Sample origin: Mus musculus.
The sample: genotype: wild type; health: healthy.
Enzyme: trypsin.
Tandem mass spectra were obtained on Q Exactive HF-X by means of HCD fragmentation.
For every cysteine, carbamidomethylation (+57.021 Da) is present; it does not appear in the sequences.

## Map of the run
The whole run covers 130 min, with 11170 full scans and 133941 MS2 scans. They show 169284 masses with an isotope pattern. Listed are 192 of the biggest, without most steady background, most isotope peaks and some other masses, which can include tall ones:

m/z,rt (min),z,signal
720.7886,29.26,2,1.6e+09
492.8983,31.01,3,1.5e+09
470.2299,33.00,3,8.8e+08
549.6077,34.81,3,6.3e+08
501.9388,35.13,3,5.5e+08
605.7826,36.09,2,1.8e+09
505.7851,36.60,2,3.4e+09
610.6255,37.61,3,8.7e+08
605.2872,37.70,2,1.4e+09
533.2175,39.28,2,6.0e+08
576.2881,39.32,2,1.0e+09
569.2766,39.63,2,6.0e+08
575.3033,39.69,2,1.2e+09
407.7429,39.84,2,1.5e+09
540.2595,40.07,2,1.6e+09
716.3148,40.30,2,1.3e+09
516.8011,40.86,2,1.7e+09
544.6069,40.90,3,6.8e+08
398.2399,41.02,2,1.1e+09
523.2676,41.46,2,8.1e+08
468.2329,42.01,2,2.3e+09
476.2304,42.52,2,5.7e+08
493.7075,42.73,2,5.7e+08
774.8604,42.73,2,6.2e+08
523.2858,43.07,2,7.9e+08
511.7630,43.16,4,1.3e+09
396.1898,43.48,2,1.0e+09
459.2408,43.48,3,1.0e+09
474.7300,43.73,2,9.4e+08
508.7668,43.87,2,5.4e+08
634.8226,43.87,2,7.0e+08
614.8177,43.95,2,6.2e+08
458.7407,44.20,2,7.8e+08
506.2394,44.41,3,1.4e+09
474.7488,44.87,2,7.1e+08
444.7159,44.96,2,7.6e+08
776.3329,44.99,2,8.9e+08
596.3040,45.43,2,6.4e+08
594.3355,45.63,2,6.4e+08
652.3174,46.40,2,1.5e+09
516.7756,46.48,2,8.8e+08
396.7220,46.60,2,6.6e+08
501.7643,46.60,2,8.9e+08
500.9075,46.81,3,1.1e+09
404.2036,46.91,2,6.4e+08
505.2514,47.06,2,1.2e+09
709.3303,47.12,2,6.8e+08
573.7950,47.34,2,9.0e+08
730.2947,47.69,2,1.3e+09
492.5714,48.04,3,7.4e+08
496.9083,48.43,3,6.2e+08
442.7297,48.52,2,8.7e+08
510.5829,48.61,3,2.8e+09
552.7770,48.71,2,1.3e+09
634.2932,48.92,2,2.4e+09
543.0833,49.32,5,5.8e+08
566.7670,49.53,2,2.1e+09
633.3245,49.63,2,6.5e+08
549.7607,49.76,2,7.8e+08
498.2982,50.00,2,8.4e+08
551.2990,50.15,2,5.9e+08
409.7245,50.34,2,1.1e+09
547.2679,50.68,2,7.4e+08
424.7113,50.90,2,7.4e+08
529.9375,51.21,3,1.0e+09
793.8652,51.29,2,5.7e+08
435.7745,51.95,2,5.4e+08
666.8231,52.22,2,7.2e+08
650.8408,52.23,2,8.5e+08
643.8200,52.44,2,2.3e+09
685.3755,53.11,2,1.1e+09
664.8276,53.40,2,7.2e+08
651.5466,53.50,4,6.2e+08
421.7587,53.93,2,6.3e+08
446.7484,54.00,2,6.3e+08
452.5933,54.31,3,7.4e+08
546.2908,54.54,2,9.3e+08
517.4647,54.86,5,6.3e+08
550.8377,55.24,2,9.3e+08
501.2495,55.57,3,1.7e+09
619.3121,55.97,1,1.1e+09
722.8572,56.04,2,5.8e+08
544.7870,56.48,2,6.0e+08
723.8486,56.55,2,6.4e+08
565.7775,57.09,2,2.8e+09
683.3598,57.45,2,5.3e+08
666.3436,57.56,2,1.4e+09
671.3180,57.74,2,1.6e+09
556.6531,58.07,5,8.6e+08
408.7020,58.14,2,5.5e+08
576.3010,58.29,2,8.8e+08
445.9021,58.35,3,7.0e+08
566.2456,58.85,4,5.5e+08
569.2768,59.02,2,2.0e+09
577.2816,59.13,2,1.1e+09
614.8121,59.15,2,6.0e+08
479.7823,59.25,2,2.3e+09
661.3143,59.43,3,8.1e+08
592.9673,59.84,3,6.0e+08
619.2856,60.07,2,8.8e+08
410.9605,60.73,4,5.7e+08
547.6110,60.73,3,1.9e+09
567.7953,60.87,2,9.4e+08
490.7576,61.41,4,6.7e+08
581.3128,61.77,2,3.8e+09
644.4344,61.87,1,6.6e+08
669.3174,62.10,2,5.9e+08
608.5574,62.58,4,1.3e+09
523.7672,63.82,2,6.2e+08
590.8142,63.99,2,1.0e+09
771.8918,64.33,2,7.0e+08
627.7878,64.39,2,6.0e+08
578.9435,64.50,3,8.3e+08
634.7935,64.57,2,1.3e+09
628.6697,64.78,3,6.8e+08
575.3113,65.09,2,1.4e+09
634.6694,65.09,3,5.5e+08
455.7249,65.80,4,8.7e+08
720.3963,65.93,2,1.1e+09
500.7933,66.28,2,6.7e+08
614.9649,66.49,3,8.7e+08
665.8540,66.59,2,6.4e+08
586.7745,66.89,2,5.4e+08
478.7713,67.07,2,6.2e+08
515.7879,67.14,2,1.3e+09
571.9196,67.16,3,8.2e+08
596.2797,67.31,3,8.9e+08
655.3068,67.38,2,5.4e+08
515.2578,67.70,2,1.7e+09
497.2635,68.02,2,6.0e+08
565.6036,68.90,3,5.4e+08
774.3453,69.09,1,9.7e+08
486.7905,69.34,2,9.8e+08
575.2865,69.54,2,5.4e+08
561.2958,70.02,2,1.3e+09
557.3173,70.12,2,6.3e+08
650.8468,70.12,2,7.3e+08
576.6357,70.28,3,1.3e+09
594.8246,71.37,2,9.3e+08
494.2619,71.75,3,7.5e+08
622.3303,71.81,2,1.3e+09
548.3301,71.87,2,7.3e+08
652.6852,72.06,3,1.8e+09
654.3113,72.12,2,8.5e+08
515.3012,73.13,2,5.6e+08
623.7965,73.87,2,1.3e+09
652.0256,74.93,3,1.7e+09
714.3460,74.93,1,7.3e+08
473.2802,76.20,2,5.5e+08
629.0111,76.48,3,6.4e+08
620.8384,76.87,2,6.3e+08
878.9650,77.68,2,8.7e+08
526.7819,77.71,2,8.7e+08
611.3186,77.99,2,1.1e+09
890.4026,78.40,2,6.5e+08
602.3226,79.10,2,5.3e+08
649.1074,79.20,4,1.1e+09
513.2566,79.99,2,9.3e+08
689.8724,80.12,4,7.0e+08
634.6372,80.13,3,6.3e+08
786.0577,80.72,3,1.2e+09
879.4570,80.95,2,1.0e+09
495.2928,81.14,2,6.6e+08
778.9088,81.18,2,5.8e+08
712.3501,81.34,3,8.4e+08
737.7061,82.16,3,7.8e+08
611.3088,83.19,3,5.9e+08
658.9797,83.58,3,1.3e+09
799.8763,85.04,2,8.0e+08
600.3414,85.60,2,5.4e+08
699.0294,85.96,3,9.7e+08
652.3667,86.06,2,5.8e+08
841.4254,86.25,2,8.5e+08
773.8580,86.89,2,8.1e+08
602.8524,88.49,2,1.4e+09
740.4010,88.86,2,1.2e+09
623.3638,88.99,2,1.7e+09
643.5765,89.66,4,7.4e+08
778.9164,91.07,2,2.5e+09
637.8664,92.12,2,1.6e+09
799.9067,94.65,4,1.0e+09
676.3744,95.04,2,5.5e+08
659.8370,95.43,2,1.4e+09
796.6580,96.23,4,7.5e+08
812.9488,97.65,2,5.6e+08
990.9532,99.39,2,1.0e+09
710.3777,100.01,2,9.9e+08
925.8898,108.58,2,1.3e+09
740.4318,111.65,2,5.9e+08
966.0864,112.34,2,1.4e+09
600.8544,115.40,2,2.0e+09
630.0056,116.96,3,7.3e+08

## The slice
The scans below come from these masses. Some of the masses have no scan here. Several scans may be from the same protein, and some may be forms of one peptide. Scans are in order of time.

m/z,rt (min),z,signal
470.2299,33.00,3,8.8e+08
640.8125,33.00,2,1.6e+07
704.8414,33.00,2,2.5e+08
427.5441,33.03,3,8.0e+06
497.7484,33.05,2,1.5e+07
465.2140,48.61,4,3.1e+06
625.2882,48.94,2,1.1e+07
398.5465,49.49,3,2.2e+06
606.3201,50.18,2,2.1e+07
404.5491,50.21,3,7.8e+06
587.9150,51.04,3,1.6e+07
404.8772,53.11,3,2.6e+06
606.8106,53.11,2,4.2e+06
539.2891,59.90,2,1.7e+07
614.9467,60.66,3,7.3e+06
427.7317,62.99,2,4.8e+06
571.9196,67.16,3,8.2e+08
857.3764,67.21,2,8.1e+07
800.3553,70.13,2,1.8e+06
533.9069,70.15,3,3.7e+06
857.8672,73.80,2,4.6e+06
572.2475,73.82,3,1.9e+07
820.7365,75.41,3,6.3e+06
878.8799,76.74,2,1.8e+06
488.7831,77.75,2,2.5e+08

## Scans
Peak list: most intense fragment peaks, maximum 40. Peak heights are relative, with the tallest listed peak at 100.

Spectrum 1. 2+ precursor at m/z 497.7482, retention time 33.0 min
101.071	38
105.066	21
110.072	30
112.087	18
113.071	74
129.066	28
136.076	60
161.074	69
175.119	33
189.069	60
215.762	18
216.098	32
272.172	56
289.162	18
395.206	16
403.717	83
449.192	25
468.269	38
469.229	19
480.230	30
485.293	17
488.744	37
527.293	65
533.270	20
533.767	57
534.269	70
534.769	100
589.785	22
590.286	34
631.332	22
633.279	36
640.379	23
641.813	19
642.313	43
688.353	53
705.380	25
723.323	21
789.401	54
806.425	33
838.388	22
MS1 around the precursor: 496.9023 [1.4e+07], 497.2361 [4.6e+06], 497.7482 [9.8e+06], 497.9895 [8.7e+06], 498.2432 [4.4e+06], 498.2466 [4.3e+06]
Explained peaks: 175.119 y_1 +R, 272.172 y_2 +P, 485.293 y_4 +GR, 705.380 y_6 +GY, 806.425 y_7 +T, 403.717 y_7^2, 189.069 b_2 +GM, 723.323 b_7, 468.269 y_4-17, 631.332 y_5-17, 688.353 y_6-17, 789.401 y_7-17, 395.206 y_7-17^2, 161.074 a_2, 488.744 precursor-18^2, 112.087 Imm-R-17, 136.076 Imm-Y
Top candidate: GMTGYGRPR (99%)
Source protein: Transgelin (Tagln, P37804)

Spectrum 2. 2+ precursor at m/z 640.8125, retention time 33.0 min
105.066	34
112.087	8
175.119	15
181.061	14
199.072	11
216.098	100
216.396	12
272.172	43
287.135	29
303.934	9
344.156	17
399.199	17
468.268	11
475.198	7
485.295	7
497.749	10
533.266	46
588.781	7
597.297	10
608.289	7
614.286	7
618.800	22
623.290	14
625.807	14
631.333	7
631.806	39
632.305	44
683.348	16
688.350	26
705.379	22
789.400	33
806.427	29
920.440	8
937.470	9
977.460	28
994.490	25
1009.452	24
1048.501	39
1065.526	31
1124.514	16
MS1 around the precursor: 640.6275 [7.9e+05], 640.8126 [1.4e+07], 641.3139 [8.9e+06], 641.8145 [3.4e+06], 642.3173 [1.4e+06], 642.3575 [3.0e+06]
Against scan 1, the neutral mass is about 286.13 Da heavier. Shared peaks include that scan's y_1, y_2, y_4, y_6 and y_7. Shifted by that mass: scan 1's b_2 to 475.198 (b_5 here), b_7 to 1009.452 (b_10 here).
Explained peaks: 175.119 y_1 +R, 272.172 y_2 +P, 485.295 y_4 +GR, 705.379 y_6 +GY, 806.427 y_7 +T, 937.470 y_8 +M, 994.490 y_9 +G, 497.749 y_9^2, 1065.526 y_10 +A, 533.266 y_10^2, 597.297 y_11^2 +Q, 216.098 b_2 +SQ, 287.135 b_3 +A, 344.156 b_4 +G, 475.198 b_5 +M, 1009.452 b_10, 468.268 y_4-17, 631.333 y_5-17, 688.350 y_6-17, 789.400 y_7-17, 920.440 y_8-17, 977.460 y_9-17, 1048.501 y_10-17, 588.781 y_11-17^2, 199.072 b_2-17, 631.806 precursor-18^2, 632.305 precursor-17^2, 112.087 Imm-R-17
Top candidate: SQAGMTGYGRPR (99%)
Source protein: Transgelin (Tagln, P37804)

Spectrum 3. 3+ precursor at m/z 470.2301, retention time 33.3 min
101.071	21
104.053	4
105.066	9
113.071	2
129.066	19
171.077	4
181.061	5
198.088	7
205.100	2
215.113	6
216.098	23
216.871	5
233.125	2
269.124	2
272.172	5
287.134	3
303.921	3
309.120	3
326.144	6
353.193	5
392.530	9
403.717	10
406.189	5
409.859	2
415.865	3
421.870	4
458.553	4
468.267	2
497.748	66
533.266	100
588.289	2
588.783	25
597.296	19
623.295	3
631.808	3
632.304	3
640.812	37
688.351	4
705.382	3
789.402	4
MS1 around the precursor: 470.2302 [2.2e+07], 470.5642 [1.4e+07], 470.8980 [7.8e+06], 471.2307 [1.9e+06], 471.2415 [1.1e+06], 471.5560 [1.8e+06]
Against scan 2, this peptide measures about 128.06 Da heavier. The two peak together, so the shorter may have broken off the longer in the ion source. Recurring here: scan 2's y_2, y_6, y_9^2, y_10^2 and y_11^2.
Explained peaks: 272.172 y_2 +PR, 705.382 y_6, 353.193 y_6^2, 403.717 y_7^2 +T, 497.748 y_9^2 +GM, 533.266 y_10^2 +A, 597.296 y_11^2 +Q, 640.812 y_12^2 +S, 129.066 b_2 +GA, 216.098 b_3 +S, 468.267 y_4-17, 688.351 y_6-17, 789.402 y_7-17, 588.289 y_11-18^2, 588.783 y_11-17^2, 631.808 y_12-18^2, 632.304 y_12-17^2, 198.088 b_3-18, 326.144 b_4-18, 101.071 a_2, 269.124 ASQ-18 internal, 287.134 ASQ internal, 104.053 Imm-M
Top candidate: GASQAGMTGYGRPR (99%)
Source protein: Transgelin (Tagln, P37804)

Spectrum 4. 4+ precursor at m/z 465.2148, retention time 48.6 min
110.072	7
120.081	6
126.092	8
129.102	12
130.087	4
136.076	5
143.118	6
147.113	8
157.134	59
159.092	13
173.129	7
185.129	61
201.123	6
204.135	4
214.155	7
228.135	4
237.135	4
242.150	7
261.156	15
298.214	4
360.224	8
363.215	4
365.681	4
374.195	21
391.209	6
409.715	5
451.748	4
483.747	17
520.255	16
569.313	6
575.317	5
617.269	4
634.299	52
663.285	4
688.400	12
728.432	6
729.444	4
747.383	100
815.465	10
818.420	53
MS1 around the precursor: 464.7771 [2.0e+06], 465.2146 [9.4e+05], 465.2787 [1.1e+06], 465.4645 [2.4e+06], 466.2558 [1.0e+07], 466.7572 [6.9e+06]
Explained peaks: 147.113 y_1 +K, 569.313 y_4 +FM(ox)K, 483.747 y_7^2 +PNW, 129.102 y_1-18, 130.087 y_1-17, 451.748 y_7-64^2, 120.081 Imm-F, 136.076 Imm-Y, 159.092 Imm-W
Top candidate: NDGNYRGDPNWFM(ox)KK (60%)
Source protein: Transgelin (Tagln, P37804), if the peptide is right

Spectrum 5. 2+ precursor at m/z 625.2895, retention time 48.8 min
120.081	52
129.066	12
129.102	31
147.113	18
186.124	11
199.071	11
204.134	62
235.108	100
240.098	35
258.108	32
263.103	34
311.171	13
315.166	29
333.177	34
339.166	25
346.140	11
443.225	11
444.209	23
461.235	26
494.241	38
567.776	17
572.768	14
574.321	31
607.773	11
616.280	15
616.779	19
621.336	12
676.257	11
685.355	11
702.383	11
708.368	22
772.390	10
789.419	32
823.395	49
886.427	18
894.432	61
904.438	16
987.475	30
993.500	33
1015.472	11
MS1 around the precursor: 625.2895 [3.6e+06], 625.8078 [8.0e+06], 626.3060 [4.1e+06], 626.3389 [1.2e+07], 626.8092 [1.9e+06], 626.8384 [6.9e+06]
Explained peaks: 147.113 y_1 +K, 204.134 y_2 +G, 333.177 y_3 +E, 461.235 y_4 +Q, 574.321 y_5 +L, 702.383 y_6 +Q, 904.438 y_8 +DS, 987.475 y_9 +T(-h2o), 494.241 y_9^2, 567.776 y_10^2 +F, 263.103 b_2 +DF, 346.140 b_3 +T(-h2o), 676.257 b_6 +DSQ, 129.102 y_1-18, 186.124 y_2-18, 315.166 y_3-18, 443.225 y_4-18, 444.209 y_4-17, 685.355 y_6-17, 772.390 y_7-17, 886.427 y_8-18, 235.108 a_2, 616.280 precursor-18^2, 616.779 precursor-17^2, 199.071 T(-h2o)D internal, 240.098 QE-18 internal, 258.108 QE internal, 120.081 Imm-F
Top candidate: DFT(-h2o)DSQLQEGK (70%) or DFTD(-h2o)SQLQEGK (20%)
Positional isomers that this scan does not fully resolve.
Source protein: Transgelin (Tagln, P37804)

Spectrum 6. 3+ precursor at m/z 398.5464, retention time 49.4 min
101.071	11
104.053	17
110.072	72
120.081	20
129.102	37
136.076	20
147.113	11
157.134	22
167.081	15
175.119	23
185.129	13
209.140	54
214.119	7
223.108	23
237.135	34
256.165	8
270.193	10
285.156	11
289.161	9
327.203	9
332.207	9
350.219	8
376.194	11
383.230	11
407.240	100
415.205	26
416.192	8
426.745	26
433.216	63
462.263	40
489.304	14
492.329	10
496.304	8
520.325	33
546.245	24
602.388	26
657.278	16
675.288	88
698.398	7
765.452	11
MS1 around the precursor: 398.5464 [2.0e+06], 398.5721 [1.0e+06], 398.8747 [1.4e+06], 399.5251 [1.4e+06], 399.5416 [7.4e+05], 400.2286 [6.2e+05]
Explained peaks: none made
Top candidate: none found

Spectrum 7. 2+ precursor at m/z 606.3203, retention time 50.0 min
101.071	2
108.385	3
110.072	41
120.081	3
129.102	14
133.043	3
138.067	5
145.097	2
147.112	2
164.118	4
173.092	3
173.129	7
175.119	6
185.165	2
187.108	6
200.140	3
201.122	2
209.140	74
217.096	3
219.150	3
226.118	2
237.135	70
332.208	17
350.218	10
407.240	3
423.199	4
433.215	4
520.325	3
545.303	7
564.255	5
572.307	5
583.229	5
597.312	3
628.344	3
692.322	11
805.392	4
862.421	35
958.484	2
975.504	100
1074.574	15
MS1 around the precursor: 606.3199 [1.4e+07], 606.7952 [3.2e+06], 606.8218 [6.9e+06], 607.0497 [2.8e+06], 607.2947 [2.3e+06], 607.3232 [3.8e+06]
Explained peaks: 175.119 y_1 +R, 433.215 y_4 +GSN, 564.255 y_5 +M, 692.322 y_6 +Q, 805.392 y_7 +L, 862.421 y_8 +G, 975.504 y_9 +I, 1074.574 y_10 +V, 237.135 b_2 +HV, 350.218 b_3 +I, 407.240 b_4 +G, 520.325 b_5 +L, 423.199 y_8-17^2, 958.484 y_9-17, 332.208 b_3-18, 209.140 a_2, 597.312 precursor-18^2, 101.071 Imm-Q, 110.072 Imm-H
Top candidate: HVIGLQMGSNR (99%)
Source protein: Transgelin (Tagln, P37804)

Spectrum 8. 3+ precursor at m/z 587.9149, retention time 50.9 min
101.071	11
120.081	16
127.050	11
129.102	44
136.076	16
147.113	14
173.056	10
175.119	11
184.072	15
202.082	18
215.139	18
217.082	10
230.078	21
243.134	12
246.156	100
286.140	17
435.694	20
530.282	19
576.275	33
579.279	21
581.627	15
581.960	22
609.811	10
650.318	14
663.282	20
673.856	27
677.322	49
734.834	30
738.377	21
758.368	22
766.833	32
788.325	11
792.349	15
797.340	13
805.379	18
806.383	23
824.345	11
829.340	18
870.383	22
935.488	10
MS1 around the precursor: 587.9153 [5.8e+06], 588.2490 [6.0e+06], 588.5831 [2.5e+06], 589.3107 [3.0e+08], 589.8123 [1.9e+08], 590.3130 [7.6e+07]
Explained peaks: 147.113 y_1 +K, 870.383 y_6, 435.694 y_6^2, 766.833 y_12^2, 824.345 y_13^2 +D, 230.078 b_2 +ND, 129.102 y_1-18, 806.383 y_6-64, 734.834 y_12-64^2, 792.349 y_13-64^2, 202.082 a_2, 120.081 Imm-F, 136.076 Imm-Y
Top candidate: NDGNYRGDPNW(diox)FM(ox)K (30%) or NDGNYRGDP(ox)NW(diox)FMK (10%)
Positional isomers that this scan does not fully resolve.
Source protein: Transgelin (Tagln, P37804), if the peptide is right

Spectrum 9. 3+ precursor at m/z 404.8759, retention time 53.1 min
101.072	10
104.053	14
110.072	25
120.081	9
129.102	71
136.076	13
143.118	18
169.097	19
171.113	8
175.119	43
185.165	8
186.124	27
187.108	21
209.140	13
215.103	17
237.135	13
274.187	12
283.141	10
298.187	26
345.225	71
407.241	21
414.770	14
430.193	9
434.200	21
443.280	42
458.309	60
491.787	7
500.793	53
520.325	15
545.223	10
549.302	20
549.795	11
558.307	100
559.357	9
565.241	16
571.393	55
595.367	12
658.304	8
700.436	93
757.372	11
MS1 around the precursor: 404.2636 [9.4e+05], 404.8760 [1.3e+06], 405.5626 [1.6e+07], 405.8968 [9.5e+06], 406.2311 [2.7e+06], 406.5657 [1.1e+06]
Compared with scan 7, the neutral mass is about 0.98 Da heavier. Shared peaks include scan 7's b_2, b_4, b_5 and y_1. Shifted by that mass: that scan's y_4 to 434.200, y_5 to 565.241.
Explained peaks: 175.119 y_1 +R, 434.200 y_4 +GSN(deam), 565.241 y_5 +M, 237.135 b_2 +HV, 407.241 b_4 +IG, 520.325 b_5 +L, 209.140 a_2, 101.072 Imm-Q, 104.053 Imm-M, 110.072 Imm-H
Top candidate: HVIGLQMGSN(deam)R (98%)
Source protein: Transgelin (Tagln, P37804)

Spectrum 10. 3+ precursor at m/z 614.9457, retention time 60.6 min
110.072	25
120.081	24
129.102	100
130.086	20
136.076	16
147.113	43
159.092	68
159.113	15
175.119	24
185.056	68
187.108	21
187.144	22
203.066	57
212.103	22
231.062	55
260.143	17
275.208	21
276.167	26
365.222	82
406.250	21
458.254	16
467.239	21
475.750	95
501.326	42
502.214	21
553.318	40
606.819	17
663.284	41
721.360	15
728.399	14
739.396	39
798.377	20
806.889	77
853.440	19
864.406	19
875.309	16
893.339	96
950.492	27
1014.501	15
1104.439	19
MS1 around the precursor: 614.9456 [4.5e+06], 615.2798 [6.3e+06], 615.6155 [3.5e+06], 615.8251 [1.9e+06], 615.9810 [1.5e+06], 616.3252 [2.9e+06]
Explained peaks: 147.113 y_1 +K, 275.208 y_2 +K, 406.250 y_3 +M, 553.318 y_4 +F, 739.396 y_5 +W, 853.440 y_6 +N, 950.492 y_7 +P, 475.750 y_7^2, 721.360 y_11^2, 806.889 y_13^2 +GN, 864.406 y_14^2 +D, 231.062 b_2 +N(deam)D, 893.339 b_8, 1104.439 b_10 +PN, 129.102 y_1-18, 130.086 y_1-17, 467.239 y_7-17^2, 798.377 y_13-17^2, 203.066 a_2, 212.103 PN internal, 260.143 MK internal, 120.081 Imm-F, 136.076 Imm-Y, 159.092 Imm-W
Top candidate: N(deam)DGNYRGDPNWFMKK (99%)
Source protein: Transgelin (Tagln, P37804)

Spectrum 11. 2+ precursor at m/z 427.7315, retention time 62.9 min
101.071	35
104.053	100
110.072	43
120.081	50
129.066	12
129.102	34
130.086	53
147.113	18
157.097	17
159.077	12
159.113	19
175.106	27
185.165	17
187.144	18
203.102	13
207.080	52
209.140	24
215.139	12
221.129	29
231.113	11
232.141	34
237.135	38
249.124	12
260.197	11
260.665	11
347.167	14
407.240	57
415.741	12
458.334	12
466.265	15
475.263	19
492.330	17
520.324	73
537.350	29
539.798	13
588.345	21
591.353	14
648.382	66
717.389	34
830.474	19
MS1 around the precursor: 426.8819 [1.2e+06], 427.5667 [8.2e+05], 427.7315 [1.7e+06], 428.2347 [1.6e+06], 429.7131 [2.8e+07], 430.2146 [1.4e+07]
Against scan 7, this peptide measures about 357.18 Da lighter. The peaks in common include that scan's b_2, b_4 and b_5. Moved by the same mass: scan 7's y_5 to 207.080 (y_2 here).
Explained peaks: 207.080 y_2 +MG, 237.135 b_2 +HV, 407.240 b_4 +IG, 520.324 b_5 +L, 260.665 b_5^2, 648.382 b_6 +Q, 209.140 a_2, 492.330 a_5, 101.071 Imm-Q, 104.053 Imm-M, 110.072 Imm-H
Top candidate: HVIGLQMG (98%)
Source protein: Transgelin (Tagln, P37804)

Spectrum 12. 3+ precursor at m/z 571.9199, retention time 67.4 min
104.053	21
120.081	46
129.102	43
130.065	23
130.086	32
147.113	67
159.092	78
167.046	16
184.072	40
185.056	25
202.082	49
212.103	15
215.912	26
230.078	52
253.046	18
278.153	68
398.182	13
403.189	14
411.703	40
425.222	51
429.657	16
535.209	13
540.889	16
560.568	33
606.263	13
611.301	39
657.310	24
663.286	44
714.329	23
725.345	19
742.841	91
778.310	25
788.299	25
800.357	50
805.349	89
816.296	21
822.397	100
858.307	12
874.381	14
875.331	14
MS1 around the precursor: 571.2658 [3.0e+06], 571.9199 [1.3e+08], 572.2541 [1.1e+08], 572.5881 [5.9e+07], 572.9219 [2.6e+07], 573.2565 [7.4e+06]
Explained peaks: 147.113 y_1 +K, 278.153 y_2 +M, 425.222 y_3 +F, 611.301 y_4 +W, 725.345 y_5 +N, 822.397 y_6 +P, 411.703 y_6^2, 657.310 y_10^2, 714.329 y_11^2 +N, 742.841 y_12^2 +G, 800.357 y_13^2 +D, 230.078 b_2 +ND, 129.102 y_1-18, 130.086 y_1-17, 403.189 y_6-17^2, 875.331 b_8-17, 202.082 a_2, 212.103 PN internal, 398.182 PNW internal, 104.053 Imm-M, 120.081 Imm-F, 159.092 Imm-W
Top candidate: NDGNYRGDPNWFMK (99%)
Source protein: Transgelin (Tagln, P37804)

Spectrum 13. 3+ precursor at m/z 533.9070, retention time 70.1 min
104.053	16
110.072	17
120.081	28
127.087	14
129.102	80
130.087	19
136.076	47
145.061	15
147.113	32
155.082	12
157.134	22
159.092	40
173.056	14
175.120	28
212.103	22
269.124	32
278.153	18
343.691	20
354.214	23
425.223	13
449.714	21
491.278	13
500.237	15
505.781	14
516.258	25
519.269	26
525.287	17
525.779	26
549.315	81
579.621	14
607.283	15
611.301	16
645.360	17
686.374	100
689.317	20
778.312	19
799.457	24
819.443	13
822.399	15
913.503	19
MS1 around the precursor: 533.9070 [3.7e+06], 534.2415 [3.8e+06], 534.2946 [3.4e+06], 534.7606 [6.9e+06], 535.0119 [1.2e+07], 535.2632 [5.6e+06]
Against scan 12, this peptide measures about 114.04 Da lighter. The peaks in common include scan 12's y_1, y_2, y_3, y_4 and y_6.
Explained peaks: 147.113 y_1 +K, 278.153 y_2 +M, 425.223 y_3 +F, 611.301 y_4 +W, 822.399 y_6 +PN, 173.056 b_2 +DG, 778.312 b_7, 129.102 y_1-18, 130.087 y_1-17, 145.061 a_2, 104.053 Imm-M, 120.081 Imm-F, 136.076 Imm-Y, 159.092 Imm-W
Top candidate: DGNYRGDPNWFMK (99%)
Source protein: Transgelin (Tagln, P37804)

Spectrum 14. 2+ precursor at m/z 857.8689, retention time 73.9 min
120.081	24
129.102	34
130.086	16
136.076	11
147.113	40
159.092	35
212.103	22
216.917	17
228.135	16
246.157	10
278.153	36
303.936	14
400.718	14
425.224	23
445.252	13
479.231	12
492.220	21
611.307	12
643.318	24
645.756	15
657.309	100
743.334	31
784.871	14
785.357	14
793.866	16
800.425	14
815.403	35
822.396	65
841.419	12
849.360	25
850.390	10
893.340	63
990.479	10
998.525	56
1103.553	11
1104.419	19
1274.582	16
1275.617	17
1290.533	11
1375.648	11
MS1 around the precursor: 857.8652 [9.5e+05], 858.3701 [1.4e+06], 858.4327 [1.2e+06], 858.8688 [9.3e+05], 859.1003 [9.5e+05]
Against scan 12, the neutral mass is about 0.99 Da heavier. Recurring here: scan 12's y_1, y_2, y_3, y_4, y_6 and y_10^2. Shifted by that mass, divided by the ion's charge: scan 12's y_12^2 to 743.334.
Explained peaks: 147.113 y_1 +K, 278.153 y_2 +M, 425.224 y_3 +F, 611.307 y_4 +W, 822.396 y_6 +PN, 657.309 y_10^2, 743.334 y_12^2 +GN(deam), 893.340 b_8, 645.756 b_11^2 +PNW, 129.102 y_1-18, 130.086 y_1-17, 849.360 precursor-17^2, 212.103 PN internal, 492.220 GN(deam)YR internal, 120.081 Imm-F, 136.076 Imm-Y, 159.092 Imm-W
Top candidate: NDGN(deam)YRGDPNWFMK (95%)
Source protein: Transgelin (Tagln, P37804)

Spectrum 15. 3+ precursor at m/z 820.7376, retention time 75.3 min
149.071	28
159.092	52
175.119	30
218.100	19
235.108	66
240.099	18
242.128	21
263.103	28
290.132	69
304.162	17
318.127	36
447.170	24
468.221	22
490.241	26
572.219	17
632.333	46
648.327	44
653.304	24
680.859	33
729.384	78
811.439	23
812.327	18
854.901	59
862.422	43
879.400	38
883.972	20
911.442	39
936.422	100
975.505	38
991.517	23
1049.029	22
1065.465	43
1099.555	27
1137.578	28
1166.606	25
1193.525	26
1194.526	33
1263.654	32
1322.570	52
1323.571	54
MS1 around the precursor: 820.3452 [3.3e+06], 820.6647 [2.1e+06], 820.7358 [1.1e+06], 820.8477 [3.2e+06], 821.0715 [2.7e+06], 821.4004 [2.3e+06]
Against scan 7, the neutral mass is about 1248.56 Da heavier. Recurring here: that scan's y_1, y_8 and y_9.
Explained peaks: 175.119 y_1 +R, 862.422 y_8, 975.505 y_9 +I, 883.972 y_16^2, 991.517 y_18^2 +SQ, 1049.029 y_19^2 +D, 1099.555 y_20^2 +T, 263.103 b_2 +DF, 235.108 a_2
Top candidate: DFTDSQLQEGKHVIGLQMGSNR (90%)
Source protein: Transgelin (Tagln, P37804)
Probably co-isolated: WMEQEGPEYWER (2+, m/z 820.35): 304.162 y_2, 318.127 b_2, 447.170 b_3, 490.241 y_3, 653.304 y_4, 879.400 y_6, 936.422 y_7, 1065.465 y_8, 1193.525 y_9, 1322.570 y_10

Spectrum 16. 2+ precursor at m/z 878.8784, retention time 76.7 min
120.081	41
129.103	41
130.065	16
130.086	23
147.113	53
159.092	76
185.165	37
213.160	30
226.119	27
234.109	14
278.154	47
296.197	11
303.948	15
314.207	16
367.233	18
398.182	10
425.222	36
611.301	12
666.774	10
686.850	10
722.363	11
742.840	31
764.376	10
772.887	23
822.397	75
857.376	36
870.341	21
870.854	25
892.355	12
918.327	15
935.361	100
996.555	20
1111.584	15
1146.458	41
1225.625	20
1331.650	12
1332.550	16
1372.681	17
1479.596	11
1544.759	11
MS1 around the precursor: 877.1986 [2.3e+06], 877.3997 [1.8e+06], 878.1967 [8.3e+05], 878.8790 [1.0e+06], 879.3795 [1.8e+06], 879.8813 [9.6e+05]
Explained peaks: 147.113 y_1 +K, 278.154 y_2 +M, 425.222 y_3 +F, 611.301 y_4 +W, 822.397 y_6 +PN, 742.840 y_12^2, 935.361 b_8, 1146.458 b_10 +PN, 666.774 b_11^2 +W, 1479.596 b_12 +F, 129.103 y_1-18, 130.086 y_1-17, 918.327 b_8-17, 398.182 PNW internal, 120.081 Imm-F, 159.092 Imm-W
Top candidate: (carb)-NDGNYRGDPNWFMK (35%)
Source protein: Transgelin (Tagln, P37804), if the peptide is right

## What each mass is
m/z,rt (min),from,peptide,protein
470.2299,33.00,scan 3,GASQAGMTGYGRPR,Tagln
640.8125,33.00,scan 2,SQAGMTGYGRPR,Tagln
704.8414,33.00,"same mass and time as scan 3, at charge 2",GASQAGMTGYGRPR,Tagln
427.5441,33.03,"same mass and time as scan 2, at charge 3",SQAGMTGYGRPR,Tagln
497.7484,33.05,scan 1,GMTGYGRPR,Tagln
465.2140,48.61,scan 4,NDGNYRGDPNWFM(ox)KK (uncertain),"Tagln, if the peptide is right"
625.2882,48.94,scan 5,DFT(-h2o)DSQLQEGK (site uncertain),Tagln
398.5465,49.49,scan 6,no label,-
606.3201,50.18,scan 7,HVIGLQMGSNR,Tagln
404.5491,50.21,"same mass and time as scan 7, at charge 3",HVIGLQMGSNR,Tagln
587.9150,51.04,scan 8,NDGNYRGDPNW(diox)FM(ox)K (only a guess),"Tagln, if the peptide is right"
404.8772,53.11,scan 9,HVIGLQMGSN(deam)R,Tagln
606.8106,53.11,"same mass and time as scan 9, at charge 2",HVIGLQMGSN(deam)R,Tagln
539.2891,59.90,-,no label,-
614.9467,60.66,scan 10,N(deam)DGNYRGDPNWFMKK,Tagln
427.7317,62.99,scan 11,HVIGLQMG,Tagln
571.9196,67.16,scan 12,NDGNYRGDPNWFMK,Tagln
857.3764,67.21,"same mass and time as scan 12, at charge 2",NDGNYRGDPNWFMK,Tagln
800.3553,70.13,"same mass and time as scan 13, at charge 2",DGNYRGDPNWFMK,Tagln
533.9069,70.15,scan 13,DGNYRGDPNWFMK,Tagln
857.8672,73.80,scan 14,NDGN(deam)YRGDPNWFMK,Tagln
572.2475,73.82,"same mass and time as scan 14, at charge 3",NDGN(deam)YRGDPNWFMK,Tagln
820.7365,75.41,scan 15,DFTDSQLQEGKHVIGLQMGSNR,Tagln
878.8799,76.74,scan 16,(carb)-NDGNYRGDPNWFMK (only a guess),"Tagln, if the peptide is right"
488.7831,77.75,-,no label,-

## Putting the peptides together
- Scans 1, 2, 3, 5, 7, 9, 10, 11, 12, 13, 14 and 15: 10 peptides of Transgelin (Tagln, P37804). These scans cover residues 141-155 and 162-197 of its 201 residues. Scans 4, 8 and 16 may belong here too.